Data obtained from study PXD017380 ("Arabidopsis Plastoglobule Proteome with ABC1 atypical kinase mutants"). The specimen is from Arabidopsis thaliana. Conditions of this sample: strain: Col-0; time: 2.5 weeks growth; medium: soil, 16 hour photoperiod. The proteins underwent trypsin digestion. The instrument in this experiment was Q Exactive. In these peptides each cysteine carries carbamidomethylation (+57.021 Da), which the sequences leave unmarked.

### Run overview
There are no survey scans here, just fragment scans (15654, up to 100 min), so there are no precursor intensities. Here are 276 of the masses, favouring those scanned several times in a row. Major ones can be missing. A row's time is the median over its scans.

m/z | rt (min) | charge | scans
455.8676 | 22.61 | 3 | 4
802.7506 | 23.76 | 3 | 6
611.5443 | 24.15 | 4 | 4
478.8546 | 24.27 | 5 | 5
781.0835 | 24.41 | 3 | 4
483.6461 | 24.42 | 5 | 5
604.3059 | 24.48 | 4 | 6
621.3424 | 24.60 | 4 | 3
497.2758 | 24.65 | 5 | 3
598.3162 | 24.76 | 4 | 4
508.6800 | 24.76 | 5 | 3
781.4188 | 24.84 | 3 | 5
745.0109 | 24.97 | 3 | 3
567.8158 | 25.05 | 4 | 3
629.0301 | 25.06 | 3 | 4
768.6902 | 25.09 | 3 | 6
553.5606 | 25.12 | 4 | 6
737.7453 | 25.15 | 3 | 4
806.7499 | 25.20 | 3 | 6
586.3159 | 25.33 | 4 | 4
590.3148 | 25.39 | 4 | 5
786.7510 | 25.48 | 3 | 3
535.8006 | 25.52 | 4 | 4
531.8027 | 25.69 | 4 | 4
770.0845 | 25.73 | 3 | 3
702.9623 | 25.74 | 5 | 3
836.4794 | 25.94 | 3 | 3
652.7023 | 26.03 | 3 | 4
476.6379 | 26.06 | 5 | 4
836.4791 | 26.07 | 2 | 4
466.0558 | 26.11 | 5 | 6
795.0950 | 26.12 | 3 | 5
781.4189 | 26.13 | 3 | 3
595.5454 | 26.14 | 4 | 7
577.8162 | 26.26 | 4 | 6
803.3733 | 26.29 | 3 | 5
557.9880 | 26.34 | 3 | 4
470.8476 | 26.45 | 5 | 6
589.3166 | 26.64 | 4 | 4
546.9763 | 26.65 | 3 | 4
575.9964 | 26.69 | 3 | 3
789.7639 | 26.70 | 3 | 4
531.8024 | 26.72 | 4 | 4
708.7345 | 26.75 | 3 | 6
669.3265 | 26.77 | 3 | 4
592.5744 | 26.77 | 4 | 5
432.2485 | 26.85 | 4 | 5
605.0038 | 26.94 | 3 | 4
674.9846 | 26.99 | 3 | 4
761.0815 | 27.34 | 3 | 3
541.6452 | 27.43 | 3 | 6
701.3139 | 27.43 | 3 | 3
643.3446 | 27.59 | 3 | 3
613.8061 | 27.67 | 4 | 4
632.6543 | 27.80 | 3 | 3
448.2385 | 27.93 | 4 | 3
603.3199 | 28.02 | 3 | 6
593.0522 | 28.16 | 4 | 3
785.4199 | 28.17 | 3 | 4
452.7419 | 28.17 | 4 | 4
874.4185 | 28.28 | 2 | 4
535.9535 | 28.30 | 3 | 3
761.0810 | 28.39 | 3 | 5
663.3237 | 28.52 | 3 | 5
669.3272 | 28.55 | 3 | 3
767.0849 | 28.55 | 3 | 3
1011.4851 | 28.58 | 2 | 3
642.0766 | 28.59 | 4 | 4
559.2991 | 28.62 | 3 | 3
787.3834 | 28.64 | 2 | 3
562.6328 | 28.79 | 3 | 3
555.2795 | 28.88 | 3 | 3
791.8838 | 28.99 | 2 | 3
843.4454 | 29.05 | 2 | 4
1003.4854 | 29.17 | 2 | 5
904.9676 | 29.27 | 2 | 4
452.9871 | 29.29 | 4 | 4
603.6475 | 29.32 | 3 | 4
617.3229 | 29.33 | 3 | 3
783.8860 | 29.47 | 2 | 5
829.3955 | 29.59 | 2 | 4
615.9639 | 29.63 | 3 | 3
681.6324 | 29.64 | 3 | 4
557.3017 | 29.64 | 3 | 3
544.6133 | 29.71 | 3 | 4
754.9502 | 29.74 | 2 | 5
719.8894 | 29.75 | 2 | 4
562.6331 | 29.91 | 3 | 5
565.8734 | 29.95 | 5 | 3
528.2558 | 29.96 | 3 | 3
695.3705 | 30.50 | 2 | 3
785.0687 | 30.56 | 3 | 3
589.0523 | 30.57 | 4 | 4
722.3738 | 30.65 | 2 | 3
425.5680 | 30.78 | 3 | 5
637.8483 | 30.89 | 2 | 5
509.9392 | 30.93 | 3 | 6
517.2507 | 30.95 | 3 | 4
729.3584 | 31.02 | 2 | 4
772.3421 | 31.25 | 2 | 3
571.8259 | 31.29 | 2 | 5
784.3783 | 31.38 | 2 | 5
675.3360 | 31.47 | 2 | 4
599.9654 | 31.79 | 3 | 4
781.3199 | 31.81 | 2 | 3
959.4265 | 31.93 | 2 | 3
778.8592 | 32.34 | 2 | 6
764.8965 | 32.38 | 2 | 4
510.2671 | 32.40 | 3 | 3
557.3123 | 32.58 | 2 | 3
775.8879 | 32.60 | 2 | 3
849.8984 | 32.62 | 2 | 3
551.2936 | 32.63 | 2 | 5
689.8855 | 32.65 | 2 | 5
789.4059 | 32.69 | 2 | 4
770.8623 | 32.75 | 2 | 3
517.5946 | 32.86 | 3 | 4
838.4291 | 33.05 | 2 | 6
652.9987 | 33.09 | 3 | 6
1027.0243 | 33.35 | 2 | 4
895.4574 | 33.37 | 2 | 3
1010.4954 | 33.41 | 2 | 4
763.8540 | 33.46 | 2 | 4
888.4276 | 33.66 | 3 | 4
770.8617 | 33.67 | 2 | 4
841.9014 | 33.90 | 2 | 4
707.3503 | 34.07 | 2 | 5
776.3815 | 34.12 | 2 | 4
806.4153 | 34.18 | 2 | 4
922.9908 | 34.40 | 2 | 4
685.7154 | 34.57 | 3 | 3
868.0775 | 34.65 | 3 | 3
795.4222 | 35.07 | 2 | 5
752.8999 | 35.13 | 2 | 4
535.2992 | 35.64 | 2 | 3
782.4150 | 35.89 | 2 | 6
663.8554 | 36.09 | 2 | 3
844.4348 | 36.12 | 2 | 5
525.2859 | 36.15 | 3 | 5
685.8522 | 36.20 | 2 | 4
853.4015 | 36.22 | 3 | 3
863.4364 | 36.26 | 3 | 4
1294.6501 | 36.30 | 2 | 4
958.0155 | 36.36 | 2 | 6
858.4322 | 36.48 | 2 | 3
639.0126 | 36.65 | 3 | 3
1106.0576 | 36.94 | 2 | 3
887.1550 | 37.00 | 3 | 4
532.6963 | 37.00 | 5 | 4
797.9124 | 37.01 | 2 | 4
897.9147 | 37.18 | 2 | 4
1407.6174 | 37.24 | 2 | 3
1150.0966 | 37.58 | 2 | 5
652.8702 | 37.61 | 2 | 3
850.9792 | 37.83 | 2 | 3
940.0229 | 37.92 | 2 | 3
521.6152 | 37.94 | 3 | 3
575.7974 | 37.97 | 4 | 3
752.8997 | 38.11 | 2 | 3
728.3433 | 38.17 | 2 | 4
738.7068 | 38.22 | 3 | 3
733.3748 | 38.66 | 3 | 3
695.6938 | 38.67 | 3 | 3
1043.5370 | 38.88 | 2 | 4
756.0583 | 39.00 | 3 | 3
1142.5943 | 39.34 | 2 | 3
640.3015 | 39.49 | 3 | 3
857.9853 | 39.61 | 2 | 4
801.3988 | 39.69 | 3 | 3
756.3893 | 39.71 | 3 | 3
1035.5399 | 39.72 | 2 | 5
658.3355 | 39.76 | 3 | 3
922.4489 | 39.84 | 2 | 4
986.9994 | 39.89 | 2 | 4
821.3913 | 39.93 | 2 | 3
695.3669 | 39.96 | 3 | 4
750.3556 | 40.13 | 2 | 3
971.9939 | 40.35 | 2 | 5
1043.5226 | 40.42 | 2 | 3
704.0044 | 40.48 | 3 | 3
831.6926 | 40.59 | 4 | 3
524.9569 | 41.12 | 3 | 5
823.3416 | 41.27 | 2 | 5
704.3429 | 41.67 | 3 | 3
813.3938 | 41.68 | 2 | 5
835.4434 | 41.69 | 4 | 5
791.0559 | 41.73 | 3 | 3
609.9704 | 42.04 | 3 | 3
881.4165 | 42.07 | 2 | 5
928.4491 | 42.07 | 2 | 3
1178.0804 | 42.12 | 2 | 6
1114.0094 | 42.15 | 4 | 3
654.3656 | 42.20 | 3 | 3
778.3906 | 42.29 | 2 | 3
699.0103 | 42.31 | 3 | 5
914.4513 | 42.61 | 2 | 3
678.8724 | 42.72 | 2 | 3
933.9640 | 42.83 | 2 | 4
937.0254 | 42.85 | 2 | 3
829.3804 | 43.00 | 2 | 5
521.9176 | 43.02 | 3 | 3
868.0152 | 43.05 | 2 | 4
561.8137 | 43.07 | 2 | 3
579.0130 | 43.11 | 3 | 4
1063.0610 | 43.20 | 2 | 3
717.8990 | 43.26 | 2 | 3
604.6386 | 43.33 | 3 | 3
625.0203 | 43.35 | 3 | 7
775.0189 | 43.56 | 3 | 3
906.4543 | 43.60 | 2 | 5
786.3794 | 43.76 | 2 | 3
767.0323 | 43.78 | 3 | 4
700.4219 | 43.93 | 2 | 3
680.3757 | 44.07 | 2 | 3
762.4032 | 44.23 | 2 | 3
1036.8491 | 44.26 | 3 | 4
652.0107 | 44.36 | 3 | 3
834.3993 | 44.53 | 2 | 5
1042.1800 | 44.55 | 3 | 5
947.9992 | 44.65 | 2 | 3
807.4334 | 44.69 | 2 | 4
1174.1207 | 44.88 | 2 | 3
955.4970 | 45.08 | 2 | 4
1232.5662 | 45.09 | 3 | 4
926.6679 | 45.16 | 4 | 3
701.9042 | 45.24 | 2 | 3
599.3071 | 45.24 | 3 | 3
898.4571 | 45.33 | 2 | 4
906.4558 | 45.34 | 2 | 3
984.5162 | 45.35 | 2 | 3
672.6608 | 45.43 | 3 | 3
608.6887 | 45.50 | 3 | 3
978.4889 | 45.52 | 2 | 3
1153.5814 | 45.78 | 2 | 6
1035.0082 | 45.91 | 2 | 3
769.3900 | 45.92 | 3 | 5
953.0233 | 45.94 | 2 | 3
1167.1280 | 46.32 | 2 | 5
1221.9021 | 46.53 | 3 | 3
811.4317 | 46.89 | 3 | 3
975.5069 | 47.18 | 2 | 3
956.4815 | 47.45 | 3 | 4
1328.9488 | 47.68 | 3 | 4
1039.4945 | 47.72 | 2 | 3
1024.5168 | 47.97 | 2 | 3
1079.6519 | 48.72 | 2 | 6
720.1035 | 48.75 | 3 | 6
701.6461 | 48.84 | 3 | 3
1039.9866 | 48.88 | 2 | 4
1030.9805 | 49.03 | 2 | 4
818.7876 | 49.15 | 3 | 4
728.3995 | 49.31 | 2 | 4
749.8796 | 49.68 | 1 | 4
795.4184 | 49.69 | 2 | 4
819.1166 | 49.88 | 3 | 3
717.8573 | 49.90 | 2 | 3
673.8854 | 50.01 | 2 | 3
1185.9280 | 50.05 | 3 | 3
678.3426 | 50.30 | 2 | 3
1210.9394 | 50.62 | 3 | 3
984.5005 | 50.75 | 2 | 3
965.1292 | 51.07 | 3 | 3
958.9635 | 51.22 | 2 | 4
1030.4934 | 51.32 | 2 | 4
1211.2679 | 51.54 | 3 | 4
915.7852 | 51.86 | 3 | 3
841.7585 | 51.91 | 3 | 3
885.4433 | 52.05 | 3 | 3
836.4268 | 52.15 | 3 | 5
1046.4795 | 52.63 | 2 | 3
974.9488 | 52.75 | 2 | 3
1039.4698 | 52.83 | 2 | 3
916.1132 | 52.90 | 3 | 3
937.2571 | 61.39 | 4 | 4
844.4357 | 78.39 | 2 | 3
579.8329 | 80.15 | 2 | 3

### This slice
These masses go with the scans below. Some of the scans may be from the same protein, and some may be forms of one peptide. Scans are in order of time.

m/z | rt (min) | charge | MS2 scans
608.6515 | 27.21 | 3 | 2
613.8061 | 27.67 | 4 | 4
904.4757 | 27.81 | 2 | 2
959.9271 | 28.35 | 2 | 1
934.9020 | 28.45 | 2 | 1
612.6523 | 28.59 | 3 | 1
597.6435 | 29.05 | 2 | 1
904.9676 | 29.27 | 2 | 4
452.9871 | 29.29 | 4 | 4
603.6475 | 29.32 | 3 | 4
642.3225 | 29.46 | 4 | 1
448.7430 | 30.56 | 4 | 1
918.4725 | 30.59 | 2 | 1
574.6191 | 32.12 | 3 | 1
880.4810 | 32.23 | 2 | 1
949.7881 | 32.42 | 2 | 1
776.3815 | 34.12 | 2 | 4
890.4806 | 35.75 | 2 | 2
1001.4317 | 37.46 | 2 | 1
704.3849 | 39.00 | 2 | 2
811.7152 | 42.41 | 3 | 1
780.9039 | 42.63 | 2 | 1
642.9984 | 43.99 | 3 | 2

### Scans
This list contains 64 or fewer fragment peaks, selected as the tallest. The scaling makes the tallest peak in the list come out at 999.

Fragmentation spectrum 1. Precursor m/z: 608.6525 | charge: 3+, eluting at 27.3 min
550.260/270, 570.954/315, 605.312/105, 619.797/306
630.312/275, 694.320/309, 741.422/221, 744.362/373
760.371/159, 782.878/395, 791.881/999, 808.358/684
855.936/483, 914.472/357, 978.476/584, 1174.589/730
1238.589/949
Peak annotations: 550.260 [y4] | 570.954 [y15+++] | 619.797 [y11++] | 694.320 [y6] | 744.362 [y7-CH4SO] | 760.371 [b14-NH3++] | 782.878 [y14-H2O++] | 791.881 [y14++] | 808.358 [y7] | 855.936 [y15++] | 914.472 [y9-CH4SO] | 978.476 [y9] | 1174.589 [y11-CH4SO] | 1238.589 [y11]
Call: IKTDKP[Oxidation]FGINGSM[Oxidation]DLR [low, 40%]
From: Photosystem II 10 kDa polypeptide, chloroplastic (PSBR, P27202), if the peptide is right

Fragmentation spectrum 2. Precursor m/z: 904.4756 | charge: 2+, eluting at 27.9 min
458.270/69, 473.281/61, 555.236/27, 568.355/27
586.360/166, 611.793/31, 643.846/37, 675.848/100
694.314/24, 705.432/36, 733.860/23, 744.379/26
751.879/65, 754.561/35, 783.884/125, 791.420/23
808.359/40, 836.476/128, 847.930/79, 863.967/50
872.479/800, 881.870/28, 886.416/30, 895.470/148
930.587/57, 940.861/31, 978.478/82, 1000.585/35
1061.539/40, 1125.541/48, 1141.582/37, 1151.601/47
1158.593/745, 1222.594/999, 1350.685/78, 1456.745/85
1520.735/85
Peak annotations: 458.270 [b4] | 568.355 [b5-H2O] | 586.360 [b5] | 611.793 [y11++] | 643.846 [y12-CH4SO++] | 675.848 [y12++] | 694.314 [y6] | 751.879 [b14-H2O++] | 783.884 [y14++] | 808.359 [y7] | 847.930 [y15++] | 872.479 [precursor-CH4SO++] | 895.470 [precursor-H2O++] | 978.478 [y9] | 1000.585 [b9] | 1061.539 [y10-CH4SO] | 1125.541 [y10] | 1158.593 [y11-CH4SO] | 1222.594 [y11] | 1350.685 [y12] | 1456.745 [b14-CH4SO] | 1520.735 [b14]
Call: IKTDKPFGINGSM[Oxidation]DLR [very high, 99%]
From: Photosystem II 10 kDa polypeptide, chloroplastic (PSBR, P27202)

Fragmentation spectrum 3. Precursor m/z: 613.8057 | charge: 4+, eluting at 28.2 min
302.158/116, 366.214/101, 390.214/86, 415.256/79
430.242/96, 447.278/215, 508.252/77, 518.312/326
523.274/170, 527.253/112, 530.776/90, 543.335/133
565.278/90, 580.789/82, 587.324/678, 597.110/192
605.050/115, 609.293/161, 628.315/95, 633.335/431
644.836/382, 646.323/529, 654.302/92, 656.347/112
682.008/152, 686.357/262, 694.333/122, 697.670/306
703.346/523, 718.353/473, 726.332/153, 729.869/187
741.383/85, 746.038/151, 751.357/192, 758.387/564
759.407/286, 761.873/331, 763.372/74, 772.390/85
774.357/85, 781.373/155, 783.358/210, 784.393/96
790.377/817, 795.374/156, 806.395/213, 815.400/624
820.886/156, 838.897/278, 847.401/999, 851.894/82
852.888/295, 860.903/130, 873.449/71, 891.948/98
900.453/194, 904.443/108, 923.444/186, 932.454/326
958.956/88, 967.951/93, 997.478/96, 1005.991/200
Peak annotations: 302.158 [y9+++] | 430.242 [y4-NH3] | 508.252 [y14+++] | 518.312 [y5] | 527.253 [y15+++] | 530.776 [y10++] | 565.278 [y16+++] | 587.324 [y11++] | 609.293 [precursor-H2O++++] | 628.315 [b6-H2O] | 633.335 [y6] | 644.836 [y12++] | 646.323 [b6] | 686.357 [y13-CH4SO++] | 703.346 [y20+++] | 718.353 [y13++] | 729.869 [y14-CH4SO++] | 741.383 [b7-H2O] | 746.038 [y21+++] | 759.407 [b7] | 761.873 [y14++] | 772.390 [y8-NH3] | 781.373 [y15-H2O++] | 784.393 [y22+++] | 790.377 [y15++] | 815.400 [y16-CH4SO++] | 838.897 [y16-NH3++] | 847.401 [y16++] | 851.894 [b16-H2O++] | 860.903 [b16++] | 873.449 [b8] | 900.453 [y18-CH4SO++] | 904.443 [y9] | 923.444 [y18-H2O++] | 932.454 [y18++] | 958.956 [b18-H2O++] | 967.951 [b18++] | 997.478 [y19-NH3++] | 1005.991 [y19++]
Call: TDKPFGINGSM[Oxidation]DLRDGVDASGRK [very high, 99%]
From: Photosystem II 10 kDa polypeptide, chloroplastic (PSBR, P27202)

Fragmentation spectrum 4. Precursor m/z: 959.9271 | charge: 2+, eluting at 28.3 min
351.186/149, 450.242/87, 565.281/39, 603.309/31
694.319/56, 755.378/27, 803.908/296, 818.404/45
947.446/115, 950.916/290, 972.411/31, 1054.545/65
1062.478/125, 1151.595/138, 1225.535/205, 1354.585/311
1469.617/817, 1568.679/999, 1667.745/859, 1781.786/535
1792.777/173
Peak annotations: 450.242 [b4] | 565.281 [b5] | 603.309 [y5] | 694.319 [b6] | 818.404 [y7] | 947.446 [y8] | 950.916 [precursor-H2O++] | 972.411 [b8] | 1062.478 [y9] | 1225.535 [y10] | 1354.585 [y11] | 1469.617 [y12] | 1568.679 [y13] | 1667.745 [y14] | 1781.786 [y15]
Call: HNVVDEYDEQSEVAER [very high, 99%]
From: Thioredoxin-like 4, chloroplastic (At1g07700, Q9C5C5)

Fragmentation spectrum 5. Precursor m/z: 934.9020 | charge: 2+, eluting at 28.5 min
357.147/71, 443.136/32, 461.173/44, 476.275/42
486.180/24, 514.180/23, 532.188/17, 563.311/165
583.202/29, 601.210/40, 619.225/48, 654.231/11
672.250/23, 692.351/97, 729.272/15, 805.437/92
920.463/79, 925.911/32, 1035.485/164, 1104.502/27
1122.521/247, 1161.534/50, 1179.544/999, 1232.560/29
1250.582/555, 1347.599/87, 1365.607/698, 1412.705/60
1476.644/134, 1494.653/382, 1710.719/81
Peak annotations: 357.147 [b4-H2O] | 476.275 [y4] | 563.311 [y5] | 601.210 [b6-H2O] | 619.225 [b6] | 672.250 [b7-H2O] | 692.351 [y6] | 729.272 [b8-H2O] | 805.437 [y7] | 920.463 [y8] | 1035.485 [y9] | 1104.502 [y10-H2O] | 1122.521 [y10] | 1161.534 [y11-H2O] | 1179.544 [y11] | 1232.560 [y12-H2O] | 1250.582 [y12] | 1347.599 [y13-H2O] | 1365.607 [y13] | 1476.644 [y14-H2O] | 1494.653 [y14] | 1710.719 [y16]
Call: SASEEDAGSDDLESSEIK [very high, 99%]
From: DUF7880 domain-containing protein (At2g26340, F4IUI9)

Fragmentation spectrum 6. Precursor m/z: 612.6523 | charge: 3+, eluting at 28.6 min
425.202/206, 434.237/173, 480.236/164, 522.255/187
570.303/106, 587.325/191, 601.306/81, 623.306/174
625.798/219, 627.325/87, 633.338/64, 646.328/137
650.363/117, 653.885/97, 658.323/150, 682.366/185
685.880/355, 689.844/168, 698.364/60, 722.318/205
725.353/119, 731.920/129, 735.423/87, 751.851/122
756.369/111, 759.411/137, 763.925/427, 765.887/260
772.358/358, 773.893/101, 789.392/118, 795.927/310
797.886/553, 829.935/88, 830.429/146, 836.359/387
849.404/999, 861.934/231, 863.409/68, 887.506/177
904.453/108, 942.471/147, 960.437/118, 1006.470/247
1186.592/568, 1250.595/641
Against scan 2, the neutral mass is about 28.00 Da heavier. Moved by the same mass, divided by the ion's charge: scan 2's y6 to 722.318, y7 to 836.359, y9 to 1006.470, y11 to 1250.595, y11++ to 625.798.
Peak annotations: 625.798 [y11++] | 658.323 [y6-CH4SO] | 689.844 [y12++] | 722.318 [y6] | 765.887 [y14-CH4SO++] | 772.358 [y7-CH4SO] | 797.886 [y14++] | 829.935 [y15-CH4SO++] | 830.429 [y15-CH4SO++ isotope] | 836.359 [y7] | 861.934 [y15++] | 887.506 [b8] | 942.471 [y9-CH4SO] | 1006.470 [y9] | 1186.592 [y11-CH4SO] | 1250.595 [y11]
Call: IKTDKPFGINGS[Formyl]M[Oxidation]DLR [high, 85%]
From: Photosystem II 10 kDa polypeptide, chloroplastic (PSBR, P27202)

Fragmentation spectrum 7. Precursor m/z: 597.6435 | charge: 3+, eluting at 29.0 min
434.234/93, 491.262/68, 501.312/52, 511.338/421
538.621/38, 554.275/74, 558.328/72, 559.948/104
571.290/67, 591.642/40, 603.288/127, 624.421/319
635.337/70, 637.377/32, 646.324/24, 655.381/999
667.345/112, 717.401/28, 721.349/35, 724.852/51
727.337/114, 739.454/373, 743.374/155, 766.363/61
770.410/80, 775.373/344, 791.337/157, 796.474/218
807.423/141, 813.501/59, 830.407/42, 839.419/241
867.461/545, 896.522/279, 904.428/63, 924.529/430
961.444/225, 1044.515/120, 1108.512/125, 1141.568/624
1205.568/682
Against scan 2, the neutral mass is about 17.03 Da lighter. Moved by the same mass, divided by the ion's charge: scan 2's y7 to 791.337, y9 to 961.444, y10 to 1108.512, y11 to 1205.568, y11++ to 603.288.
Peak annotations: 559.948 [y15+++] | 571.290 [y11-CH4SO++] | 591.642 [precursor-H2O+++] | 603.288 [y11++] | 724.852 [y13++] | 727.337 [y7-CH4SO] | 743.374 [y14-CH4SO++] | 766.363 [y14-H2O++] | 775.373 [y14++] | 791.337 [y7] | 807.423 [y15-CH4SO++] | 830.407 [y15-H2O++] | 839.419 [y15++] | 904.428 [y8] | 961.444 [y9] | 1044.515 [y10-CH4SO] | 1108.512 [y10] | 1141.568 [y11-CH4SO] | 1205.568 [y11]
Call: IKTDKPFGIN[Ammonia-loss]GSM[Oxidation]DLR [moderate, 70%]
From: Photosystem II 10 kDa polypeptide, chloroplastic (PSBR, P27202), if the peptide is right

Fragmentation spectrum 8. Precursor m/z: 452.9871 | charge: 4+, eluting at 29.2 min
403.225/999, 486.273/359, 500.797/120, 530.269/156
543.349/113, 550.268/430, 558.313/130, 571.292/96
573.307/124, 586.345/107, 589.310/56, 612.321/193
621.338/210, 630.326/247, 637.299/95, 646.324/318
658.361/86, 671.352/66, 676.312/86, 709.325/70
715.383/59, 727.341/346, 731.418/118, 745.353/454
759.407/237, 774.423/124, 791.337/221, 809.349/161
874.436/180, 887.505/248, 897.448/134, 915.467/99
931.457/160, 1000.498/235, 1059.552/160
Peak annotations: 403.225 [y3] | 500.797 [b9++] | 550.268 [y4] | 558.313 [b10++] | 586.345 [b5] | 621.338 [b12-H2O++] | 630.326 [b12++] | 637.299 [y5] | 676.312 [y6-H2O] | 745.353 [y7-CH4SO] | 791.337 [y7-H2O] | 809.349 [y7] | 887.505 [b8]
Call: IKTDKPFGIN[Deamidated]GSM[Oxidation]DLR [high, 85%]
From: Photosystem II 10 kDa polypeptide, chloroplastic (PSBR, P27202)

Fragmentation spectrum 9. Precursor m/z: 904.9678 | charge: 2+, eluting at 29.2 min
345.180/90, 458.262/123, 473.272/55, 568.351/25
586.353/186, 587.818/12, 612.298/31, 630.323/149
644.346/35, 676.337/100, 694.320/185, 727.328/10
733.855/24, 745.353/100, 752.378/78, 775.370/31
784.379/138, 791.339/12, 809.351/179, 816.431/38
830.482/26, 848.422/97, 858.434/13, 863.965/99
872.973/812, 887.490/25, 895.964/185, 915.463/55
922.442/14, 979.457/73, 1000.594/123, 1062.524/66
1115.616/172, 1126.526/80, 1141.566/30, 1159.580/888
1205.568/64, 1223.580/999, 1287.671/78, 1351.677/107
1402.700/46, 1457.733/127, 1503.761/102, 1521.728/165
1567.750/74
Same neutral mass as scan 8, at another charge and at about the same time. Recurring here: that scan's b5, b8, b12++ and y7.
Peak annotations: 345.180 [int KTD] | 458.262 [b4] | 473.272 [int KTDK] | 568.351 [b5-H2O] | 586.353 [b5] | 612.298 [y11++] | 630.323 [b12++] | 644.346 [y12-CH4SO++] | 676.337 [y12++] | 694.320 [y6] | 733.855 [y13++] | 745.353 [y7-CH4SO] | 752.378 [b14-H2O++] | 775.370 [y14-H2O++] | 784.379 [y14++] | 791.339 [y7-H2O] | 809.351 [y7] | 816.431 [y15-CH4SO++] | 830.482 [b7] | 848.422 [y15++] | 858.434 [y8-CH4SO] | 872.973 [precursor-CH4SO++] | 887.490 [b8] | 895.964 [precursor-H2O++] | 915.463 [y9-CH4SO] | 922.442 [y8] | 979.457 [y9] | 1000.594 [b9] | 1062.524 [y10-CH4SO] | 1115.616 [b10] | 1126.526 [y10] | 1159.580 [y11-CH4SO] | 1205.568 [y11-H2O] | 1223.580 [y11] | 1287.671 [y12-CH4SO] | 1351.677 [y12] | 1402.700 [y13-CH4SO] | 1457.733 [b14-CH4SO] | 1503.761 [y14-CH4SO] | 1521.728 [b14] | 1567.750 [y14]
Call: IKTDKPFGIN[Deamidated]GSM[Oxidation]DLR [very high, 99%]
From: Photosystem II 10 kDa polypeptide, chloroplastic (PSBR, P27202)

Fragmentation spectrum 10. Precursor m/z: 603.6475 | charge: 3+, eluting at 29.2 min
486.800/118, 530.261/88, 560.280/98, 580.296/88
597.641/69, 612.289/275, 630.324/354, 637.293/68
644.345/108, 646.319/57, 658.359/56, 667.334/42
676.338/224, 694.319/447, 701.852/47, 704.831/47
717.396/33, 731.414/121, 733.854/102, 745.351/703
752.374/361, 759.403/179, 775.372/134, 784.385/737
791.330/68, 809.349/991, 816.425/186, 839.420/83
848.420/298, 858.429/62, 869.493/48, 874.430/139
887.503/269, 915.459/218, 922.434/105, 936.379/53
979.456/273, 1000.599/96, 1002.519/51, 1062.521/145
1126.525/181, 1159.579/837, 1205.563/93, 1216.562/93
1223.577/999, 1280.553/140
The same neutral mass as scan 9, at another charge and at about the same time. The peaks in common include that scan's y9, y10, y11, y11++, y12++, y13++, y14++ and y15++.
Peak annotations: 530.261 [int PFGIN[Deamidated]] | 580.296 [y11-CH4SO++] | 597.641 [precursor-H2O+++] | 612.289 [y11++] | 630.324 [b12++] | 637.293 [y5] | 644.345 [y12-CH4SO++] | 667.334 [y12-H2O++] | 676.338 [y12++] | 694.319 [y6] | 701.852 [y13-CH4SO++] | 733.854 [y13++] | 745.351 [y7-CH4SO] | 752.374 [b14-H2O++] | 775.372 [y14-H2O++] | 784.385 [y14++] | 791.330 [y7-H2O] | 809.349 [y7] | 816.425 [y15-CH4SO++] | 839.420 [y15-H2O++] | 848.420 [y15++] | 858.429 [y8-CH4SO] | 869.493 [b8-H2O] | 887.503 [b8] | 915.459 [y9-CH4SO] | 922.434 [y8] | 979.456 [y9] | 1000.599 [b9] | 1062.521 [y10-CH4SO] | 1126.525 [y10] | 1159.579 [y11-CH4SO] | 1205.563 [y11-H2O] | 1223.577 [y11]
Call: IKTDKPFGIN[Deamidated]GSM[Oxidation]DLR [very high, 99%]
From: Photosystem II 10 kDa polypeptide, chloroplastic (PSBR, P27202)

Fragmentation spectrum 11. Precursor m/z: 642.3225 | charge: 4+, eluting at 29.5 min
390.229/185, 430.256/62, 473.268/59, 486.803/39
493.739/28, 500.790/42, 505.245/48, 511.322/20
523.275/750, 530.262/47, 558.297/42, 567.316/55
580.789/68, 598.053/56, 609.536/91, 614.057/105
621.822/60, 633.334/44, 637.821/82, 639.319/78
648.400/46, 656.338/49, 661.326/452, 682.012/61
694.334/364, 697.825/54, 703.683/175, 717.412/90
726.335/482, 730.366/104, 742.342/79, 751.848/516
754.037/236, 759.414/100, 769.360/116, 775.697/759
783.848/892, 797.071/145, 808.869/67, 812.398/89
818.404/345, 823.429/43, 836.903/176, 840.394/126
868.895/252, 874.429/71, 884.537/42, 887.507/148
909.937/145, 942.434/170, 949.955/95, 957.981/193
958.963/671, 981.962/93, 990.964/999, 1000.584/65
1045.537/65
Against scan 9, this peptide measures about 757.34 Da heavier. Shared peaks include scan 9's b8 and b9. Moved by the same mass, divided by the ion's charge: scan 9's y11++ to 990.964 (y19++ here).
Peak annotations: 500.790 [b9++] | 505.245 [y5] | 523.275 [y10++] | 530.262 [int PFGIN[Deamidated]] | 558.297 [b10++] | 580.789 [y11++] | 621.822 [b12-NH3++] | 637.821 [precursor-H2O++++] | 661.326 [y7] | 694.334 [y14-CH4SO++] | 697.825 [y13++] | 703.683 [y20+++] | 726.335 [y14++] | 751.848 [y15-CH4SO++] | 775.697 [y22+++] | 783.848 [y15++] | 818.404 [y23+++] | 836.903 [y17-CH4SO++] | 840.394 [y16++] | 868.895 [y17++] | 887.507 [b8] | 942.434 [y18++] | 958.963 [y19-CH4SO++] | 981.962 [y19-H2O++] | 990.964 [y19++] | 1000.584 [b9] | 1045.537 [y10]
Call: IKTDKPFGIN[Deamidated]GSM[Oxidation]DLRDGVDASGR [very high, 99%]
From: Photosystem II 10 kDa polypeptide, chloroplastic (PSBR, P27202)

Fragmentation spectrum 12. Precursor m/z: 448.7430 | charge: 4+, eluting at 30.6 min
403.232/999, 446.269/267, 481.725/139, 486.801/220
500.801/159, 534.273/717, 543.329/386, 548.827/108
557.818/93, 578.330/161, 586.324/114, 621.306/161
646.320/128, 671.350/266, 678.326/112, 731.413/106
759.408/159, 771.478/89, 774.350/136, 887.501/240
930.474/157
Against scan 8, the neutral mass is about 16.98 Da lighter. The peaks in common include that scan's b8, b9++ and y3.
Peak annotations: 403.232 [y3] | 500.801 [b9++] | 534.273 [y4] | 557.818 [b10++] | 586.324 [b11++] | 621.306 [y5] | 678.326 [y6] | 774.350 [y7-H2O] | 887.501 [b8]
Call: IKTDKPFGINGSMDLR [high, 90%]
From: Photosystem II 10 kDa polypeptide, chloroplastic (PSBR, P27202)

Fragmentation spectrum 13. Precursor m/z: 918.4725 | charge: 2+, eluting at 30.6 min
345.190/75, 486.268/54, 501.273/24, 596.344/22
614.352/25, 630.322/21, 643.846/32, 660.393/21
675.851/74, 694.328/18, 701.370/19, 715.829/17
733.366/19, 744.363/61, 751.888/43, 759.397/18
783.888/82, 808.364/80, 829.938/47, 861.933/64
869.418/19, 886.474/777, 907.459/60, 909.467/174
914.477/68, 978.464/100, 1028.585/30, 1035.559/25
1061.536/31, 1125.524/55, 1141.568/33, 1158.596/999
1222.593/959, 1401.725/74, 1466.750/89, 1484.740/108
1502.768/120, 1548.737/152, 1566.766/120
Against scan 2, the neutral mass is about 27.99 Da heavier. Shared peaks include that scan's y6, y7, y9, y10, y11, y12++ and y14++. Moved by the same mass, divided by the ion's charge: that scan's b5 to 614.352, b9 to 1028.585, b14 to 1548.737, y15++ to 861.933.
Peak annotations: 486.268 [y4-CH4SO] | 501.273 [int K[Formyl]TDK] | 596.344 [b5-H2O] | 614.352 [b5] | 630.322 [y6-CH4SO] | 643.846 [b12++] | 675.851 [y12++] | 694.328 [y6] | 733.366 [y13++] | 744.363 [y7-CH4SO] | 751.888 [y14-CH4SO++] | 783.888 [y14++] | 808.364 [y7] | 829.938 [y15-CH4SO++] | 861.933 [y15++] | 886.474 [precursor-CH4SO++] | 909.467 [precursor-H2O++] | 914.477 [y9-CH4SO] | 978.464 [y9] | 1028.585 [b9] | 1061.536 [y10-CH4SO] | 1125.524 [y10] | 1158.596 [y11-CH4SO] | 1222.593 [y11] | 1401.725 [y13-CH4SO] | 1484.740 [b14-CH4SO] | 1502.768 [y14-CH4SO] | 1548.737 [b14] | 1566.766 [y14]
Call: IK[Formyl]TDKPFGINGSM[Oxidation]DLR [moderate, 70%] or [Formyl]-IKTDKPFGINGSM[Oxidation]DLR [very low, 15%]
Localization is not certain.
From: Photosystem II 10 kDa polypeptide, chloroplastic (PSBR, P27202)

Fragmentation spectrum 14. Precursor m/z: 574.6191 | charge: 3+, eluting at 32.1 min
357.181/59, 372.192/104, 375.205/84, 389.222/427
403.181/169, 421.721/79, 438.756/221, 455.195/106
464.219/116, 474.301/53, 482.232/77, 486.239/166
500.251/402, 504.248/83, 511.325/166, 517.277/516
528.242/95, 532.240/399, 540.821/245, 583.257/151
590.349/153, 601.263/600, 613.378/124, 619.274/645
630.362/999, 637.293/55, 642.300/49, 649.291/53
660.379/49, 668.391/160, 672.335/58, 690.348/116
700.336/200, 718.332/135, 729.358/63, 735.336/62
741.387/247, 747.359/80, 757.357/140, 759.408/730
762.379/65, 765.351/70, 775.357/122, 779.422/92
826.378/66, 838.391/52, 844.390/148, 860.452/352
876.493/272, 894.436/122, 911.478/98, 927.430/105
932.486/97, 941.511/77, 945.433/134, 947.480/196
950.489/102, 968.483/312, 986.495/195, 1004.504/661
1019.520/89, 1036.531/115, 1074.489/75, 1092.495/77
Peak annotations: 372.192 [y4-NH3] | 421.721 [y8-H2O++] | 500.251 [y5-NH3] | 504.248 [a5] | 517.277 [y5] | 532.240 [b5] | 601.263 [b6-H2O] | 619.274 [b6] | 630.362 [y6] | 690.348 [a7] | 700.336 [b7-H2O] | 718.332 [b7] | 741.387 [y7-H2O] | 757.357 [b8-H2O] | 759.408 [y7] | 775.357 [b8] | 844.390 [b9-H2O] | 860.452 [y8] | 945.433 [b10-H2O] | 947.480 [y9] | 986.495 [y10-H2O] | 1004.504 [y10] | 1074.489 [b11-H2O] | 1092.495 [b11]
Call: PGTFESVGSTELQNAGK [very high, 99%]
From: Rhodanese-like domain-containing protein 9, chloroplastic (STR9, O48529)

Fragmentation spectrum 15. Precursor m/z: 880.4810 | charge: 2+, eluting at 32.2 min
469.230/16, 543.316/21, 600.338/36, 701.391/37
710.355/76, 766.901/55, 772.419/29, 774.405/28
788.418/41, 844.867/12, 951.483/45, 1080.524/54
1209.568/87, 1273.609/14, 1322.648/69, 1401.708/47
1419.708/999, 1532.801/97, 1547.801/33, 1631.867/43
Peak annotations: 469.230 [int PLEE] | 543.316 [y5] | 600.338 [y6] | 701.391 [y7] | 710.355 [y13++] | 766.901 [y14++] | 788.418 [y8] | 951.483 [y9] | 1080.524 [y10] | 1209.568 [y11] | 1322.648 [y12] | 1401.708 [y13-H2O] | 1419.708 [y13] | 1532.801 [y14] | 1631.867 [y15]
Call: KVIPLEEYSTGPEGLK [very high, 99%]
From: Peptidyl-prolyl cis-trans isomerase FKBP18, chloroplastic (FKBP18, Q9LM71)

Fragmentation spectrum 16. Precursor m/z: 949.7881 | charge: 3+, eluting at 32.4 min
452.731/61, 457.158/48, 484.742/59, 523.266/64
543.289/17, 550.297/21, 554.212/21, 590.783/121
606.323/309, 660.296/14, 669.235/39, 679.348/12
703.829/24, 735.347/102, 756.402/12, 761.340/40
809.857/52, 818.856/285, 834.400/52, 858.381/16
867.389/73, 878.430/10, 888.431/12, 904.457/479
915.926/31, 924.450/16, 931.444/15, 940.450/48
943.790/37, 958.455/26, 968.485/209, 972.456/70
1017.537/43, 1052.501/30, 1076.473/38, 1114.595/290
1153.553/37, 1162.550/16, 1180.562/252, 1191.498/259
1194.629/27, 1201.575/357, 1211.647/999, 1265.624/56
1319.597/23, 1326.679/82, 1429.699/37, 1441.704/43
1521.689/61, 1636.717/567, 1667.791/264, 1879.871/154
Peak annotations: 452.731 [y7++] | 457.158 [int DPED] | 484.742 [b9++] | 523.266 [int PGRPD] | 550.297 [y4] | 554.212 [int PDPED] | 590.783 [b11++] | 606.323 [y10++] | 669.235 [int PDPEDD] | 679.348 [y5] | 703.829 [b13++] | 756.402 [b7] | 761.340 [b14++] | 809.857 [b15-H2O++] | 818.856 [b15++] | 834.400 [y14++] | 858.381 [b16-H2O++] | 867.389 [b16++] | 904.457 [y7] | 915.926 [b17++] | 931.444 [y16-H2O++] | 940.450 [y16++] | 943.790 [precursor-H2O+++] | 968.485 [b9] | 972.456 [b18++] | 1017.537 [y8] | 1114.595 [y9] | 1162.550 [b11-H2O] | 1180.562 [b11] | 1194.629 [y10-NH3] | 1201.575 [y21++] | 1211.647 [y10] | 1265.624 [y22++] | 1326.679 [y11] | 1441.704 [y12] | 1521.689 [b14] | 1636.717 [b15] | 1667.791 [y14] | 1879.871 [y16]
Call: TSEKPGRPDPDPEDDPPIPQEVFER [very high, 99%]
From: Uncharacterized protein PAM68-like (At5g52780, Q9LTD9)

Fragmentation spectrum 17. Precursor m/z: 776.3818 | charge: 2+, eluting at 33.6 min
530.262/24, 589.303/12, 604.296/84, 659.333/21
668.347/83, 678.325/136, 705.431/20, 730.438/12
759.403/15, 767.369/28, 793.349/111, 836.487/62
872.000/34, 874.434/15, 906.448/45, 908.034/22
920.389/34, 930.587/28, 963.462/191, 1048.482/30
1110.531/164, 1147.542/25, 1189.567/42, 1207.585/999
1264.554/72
Peak annotations: 530.262 [int PFGIN[Deamidated]] | 589.303 [b5] | 604.296 [y11++] | 659.333 [y12-H2O++] | 668.347 [y12++] | 678.325 [y6] | 759.403 [b7] | 767.369 [precursor-H2O++] | 793.349 [y7] | 874.434 [b8] | 906.448 [y8] | 963.462 [y9] | 1110.531 [y10] | 1189.567 [y11-H2O] | 1207.585 [y11] | 1264.554 [b12]
Call: TDKPFGIN[Deamidated]GSMDLR [very high, 99%]
From: Photosystem II 10 kDa polypeptide, chloroplastic (PSBR, P27202)

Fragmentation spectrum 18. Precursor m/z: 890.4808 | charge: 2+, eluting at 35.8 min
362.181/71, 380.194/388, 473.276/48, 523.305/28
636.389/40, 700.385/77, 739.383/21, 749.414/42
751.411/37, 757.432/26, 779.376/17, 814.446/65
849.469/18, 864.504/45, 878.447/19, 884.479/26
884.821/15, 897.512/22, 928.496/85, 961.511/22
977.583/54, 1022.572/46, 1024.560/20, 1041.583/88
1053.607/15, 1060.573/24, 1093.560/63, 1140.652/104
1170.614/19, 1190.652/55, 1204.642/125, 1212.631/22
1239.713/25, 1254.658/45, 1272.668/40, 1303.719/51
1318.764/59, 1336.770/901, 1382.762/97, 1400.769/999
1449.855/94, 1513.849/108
Peak annotations: 362.181 [b3-H2O] | 380.194 [b3] | 473.276 [int LPVY] | 523.305 [y5-CH4SO] | 636.389 [y6-CH4SO] | 700.385 [y6] | 739.383 [b6] | 751.411 [y7-CH4SO] | 757.432 [y13++] | 864.504 [y8-CH4SO] | 928.496 [y8] | 977.583 [y9-CH4SO] | 1024.560 [y9-NH3] | 1041.583 [y9] | 1140.652 [y10-CH4SO] | 1204.642 [y10] | 1239.713 [y11-CH4SO] | 1303.719 [y11] | 1336.770 [y12-CH4SO] | 1382.762 [y12-H2O] | 1400.769 [y12] | 1449.855 [y13-CH4SO] | 1513.849 [y13]
Call: EHLPVYIIDLM[Oxidation]VGHK [very high, 99%]
From: Small ribosomal subunit protein uS19c (rps19, P56808)

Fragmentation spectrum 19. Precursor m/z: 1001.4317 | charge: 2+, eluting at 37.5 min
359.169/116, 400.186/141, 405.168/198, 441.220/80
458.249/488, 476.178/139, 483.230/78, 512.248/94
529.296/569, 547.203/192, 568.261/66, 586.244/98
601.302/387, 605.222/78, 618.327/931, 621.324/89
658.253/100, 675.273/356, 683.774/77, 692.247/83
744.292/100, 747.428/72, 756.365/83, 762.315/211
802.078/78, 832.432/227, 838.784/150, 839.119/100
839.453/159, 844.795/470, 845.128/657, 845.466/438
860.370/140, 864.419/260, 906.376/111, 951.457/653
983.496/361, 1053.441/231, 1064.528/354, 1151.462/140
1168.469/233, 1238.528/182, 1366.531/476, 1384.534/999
Peak annotations: 400.186 [b4] | 601.302 [y6-NH3] | 618.327 [y6] | 658.253 [b6-NH3] | 675.273 [b6] | 744.292 [b7-H2O] | 762.315 [b7] | 906.376 [b9] | 1053.441 [b10] | 1151.462 [b11-NH3] | 1168.469 [b11] | 1366.531 [b13-H2O] | 1384.534 [b13]
Call: AQEAM[Oxidation]QSSGFDSEPVFNAA [high, 90%]
From: Calcium sensing receptor, chloroplastic (CAS, Q9FN48)

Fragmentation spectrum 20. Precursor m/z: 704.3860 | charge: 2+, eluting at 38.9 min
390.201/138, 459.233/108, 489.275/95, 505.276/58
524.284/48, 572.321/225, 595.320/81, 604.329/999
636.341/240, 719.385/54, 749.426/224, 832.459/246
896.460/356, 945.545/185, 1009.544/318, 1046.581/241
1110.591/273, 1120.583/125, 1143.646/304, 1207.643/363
Peak annotations: 390.201 [y4] | 459.233 [int PTIM[Oxidation]] | 489.275 [y5] | 505.276 [y9++] | 595.320 [y11-H2O++] | 604.329 [y11++] | 636.341 [y6] | 719.385 [int PTIM[Oxidation]IF] | 749.426 [y7] | 832.459 [y8-CH4SO] | 896.460 [y8] | 945.545 [y9-CH4SO] | 1009.544 [y9] | 1110.591 [y10] | 1143.646 [y11-CH4SO] | 1207.643 [y11]
Call: SIPTIM[Oxidation]IFVGGEK [very high, 99%]
From: Thioredoxin M2, chloroplastic (TRXM2, Q9SEU8)

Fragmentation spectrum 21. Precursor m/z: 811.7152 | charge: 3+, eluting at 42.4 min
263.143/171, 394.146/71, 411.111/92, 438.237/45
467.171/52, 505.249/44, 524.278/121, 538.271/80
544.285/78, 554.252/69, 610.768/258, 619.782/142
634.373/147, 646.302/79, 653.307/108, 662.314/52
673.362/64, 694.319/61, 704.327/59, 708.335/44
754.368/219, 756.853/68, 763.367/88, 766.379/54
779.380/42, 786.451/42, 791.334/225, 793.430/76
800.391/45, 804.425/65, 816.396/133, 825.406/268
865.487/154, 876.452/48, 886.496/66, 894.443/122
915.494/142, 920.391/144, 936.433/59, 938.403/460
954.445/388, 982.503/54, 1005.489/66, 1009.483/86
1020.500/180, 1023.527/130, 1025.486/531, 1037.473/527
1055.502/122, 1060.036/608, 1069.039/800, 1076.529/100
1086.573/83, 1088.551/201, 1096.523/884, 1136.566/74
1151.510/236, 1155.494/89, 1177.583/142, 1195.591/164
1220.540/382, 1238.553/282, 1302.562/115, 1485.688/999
Peak annotations: 524.278 [y4] | 610.768 [b10-H2O++] | 619.782 [b10++] | 653.307 [y5] | 754.368 [y6] | 791.334 [b6] | 825.406 [y7] | 920.391 [b7-H2O] | 936.433 [y8-H2O] | 938.403 [b7] | 954.445 [y8] | 1009.483 [a8] | 1025.486 [y9] | 1037.473 [b8] | 1096.523 [y10] | 1151.510 [b9] | 1177.583 [y11-H2O] | 1195.591 [y11] | 1220.540 [b10-H2O] | 1238.553 [b10]
Call: EDNRFEFVNSVAAEATEYVDK [very high, 99%]
From: Protein PLASTID TRANSCRIPTIONALLY ACTIVE 7 (PTAC7, Q8VZV9)

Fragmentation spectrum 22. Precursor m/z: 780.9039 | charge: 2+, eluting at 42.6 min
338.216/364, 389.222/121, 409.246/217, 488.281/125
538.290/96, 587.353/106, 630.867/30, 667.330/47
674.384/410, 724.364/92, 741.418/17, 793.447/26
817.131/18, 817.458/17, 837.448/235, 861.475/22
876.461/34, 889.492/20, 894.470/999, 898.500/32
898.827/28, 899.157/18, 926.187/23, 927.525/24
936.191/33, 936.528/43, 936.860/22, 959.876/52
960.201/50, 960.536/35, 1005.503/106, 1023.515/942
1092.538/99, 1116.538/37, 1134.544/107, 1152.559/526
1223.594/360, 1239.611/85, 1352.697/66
Peak annotations: 409.246 [b4] | 488.281 [y4] | 538.290 [b5] | 587.353 [y5] | 667.330 [b6] | 674.384 [y6] | 837.448 [y7] | 876.461 [y8-H2O] | 894.470 [y8] | 1005.503 [y9-H2O] | 1023.515 [y9] | 1134.544 [y10-H2O] | 1152.559 [y10] | 1223.594 [y11]
Call: [Gln->pyro-Glu]-QLIAEEGYSVVDVR [very high, 99%]
From: Rhodanese-like domain-containing protein 9, chloroplastic (STR9, O48529)

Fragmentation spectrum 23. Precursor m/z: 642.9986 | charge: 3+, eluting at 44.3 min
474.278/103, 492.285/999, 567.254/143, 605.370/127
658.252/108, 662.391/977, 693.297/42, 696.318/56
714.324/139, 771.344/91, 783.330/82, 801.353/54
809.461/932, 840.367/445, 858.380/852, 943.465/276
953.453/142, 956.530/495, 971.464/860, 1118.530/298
Peak annotations: 474.278 [y4-H2O] | 492.285 [y4] | 567.254 [b5] | 605.370 [y5] | 662.391 [y6] | 696.318 [b6-H2O] | 714.324 [b6] | 801.353 [b7] | 809.461 [y7] | 840.367 [b8-H2O] | 858.380 [b8] | 943.465 [a9] | 953.453 [b9-H2O] | 956.530 [y8] | 971.464 [b9] | 1118.530 [b10]
Call: TVHNN[Deamidated]FSGLFFGLPFTK [low, 60%] or TVHN[Deamidated]NFSGLFFGLPFTK [low, 40%]
Localization is not certain.
From: Rhodanese-like domain-containing protein 9, chloroplastic (STR9, O48529)

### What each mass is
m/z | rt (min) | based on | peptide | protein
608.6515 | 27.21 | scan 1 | IKTDKP[Oxidation]FGINGSM[Oxidation]DLR (only a guess) | PSBR, if the peptide is right
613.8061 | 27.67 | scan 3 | TDKPFGINGSM[Oxidation]DLRDGVDASGRK | PSBR
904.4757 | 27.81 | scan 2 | IKTDKPFGINGSM[Oxidation]DLR | PSBR
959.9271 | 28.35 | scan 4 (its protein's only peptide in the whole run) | HNVVDEYDEQSEVAER | At1g07700 (rests on one peptide)
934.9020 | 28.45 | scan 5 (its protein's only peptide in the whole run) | SASEEDAGSDDLESSEIK | DUF7880 domain-containing protein (F4IUI9) (rests on one peptide)
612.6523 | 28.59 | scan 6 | IKTDKPFGINGS[Formyl]M[Oxidation]DLR | PSBR
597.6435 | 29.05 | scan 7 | IKTDKPFGIN[Ammonia-loss]GSM[Oxidation]DLR (uncertain) | PSBR, if the peptide is right
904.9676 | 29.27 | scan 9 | IKTDKPFGIN[Deamidated]GSM[Oxidation]DLR | PSBR
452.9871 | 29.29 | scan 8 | IKTDKPFGIN[Deamidated]GSM[Oxidation]DLR | PSBR
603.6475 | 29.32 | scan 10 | IKTDKPFGIN[Deamidated]GSM[Oxidation]DLR | PSBR
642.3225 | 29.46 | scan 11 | IKTDKPFGIN[Deamidated]GSM[Oxidation]DLRDGVDASGR | PSBR
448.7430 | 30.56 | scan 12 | IKTDKPFGINGSMDLR | PSBR
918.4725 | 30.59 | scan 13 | IK[Formyl]TDKPFGINGSM[Oxidation]DLR (site uncertain) | PSBR
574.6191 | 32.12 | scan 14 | PGTFESVGSTELQNAGK | STR9
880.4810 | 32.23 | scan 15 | KVIPLEEYSTGPEGLK | FKBP18
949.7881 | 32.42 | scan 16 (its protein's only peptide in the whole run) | TSEKPGRPDPDPEDDPPIPQEVFER | At5g52780 (rests on one peptide)
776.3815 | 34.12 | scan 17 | TDKPFGIN[Deamidated]GSMDLR | PSBR
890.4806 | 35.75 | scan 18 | EHLPVYIIDLM[Oxidation]VGHK | rps19
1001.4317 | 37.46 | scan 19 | AQEAM[Oxidation]QSSGFDSEPVFNAA | CAS
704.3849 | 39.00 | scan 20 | SIPTIM[Oxidation]IFVGGEK | TRXM2
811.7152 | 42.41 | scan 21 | EDNRFEFVNSVAAEATEYVDK | PTAC7
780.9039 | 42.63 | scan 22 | [Gln->pyro-Glu]-QLIAEEGYSVVDVR | STR9
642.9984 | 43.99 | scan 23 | TVHNN[Deamidated]FSGLFFGLPFTK (site uncertain) | STR9

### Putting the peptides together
- Scans 2, 3, 6, 8, 9, 10, 11, 12, 13 and 17: 4 peptides of Photosystem II 10 kDa polypeptide, chloroplastic (PSBR, P27202). These scans cover residues 47-71 of its 140 residues. Scans 1 and 7 may belong here too.
- Scans 14, 22 and 23: 3 peptides of Rhodanese-like domain-containing protein 9, chloroplastic (STR9, O48529). These scans cover residues 59-72, 106-122 and 178-194 of its 234 residues.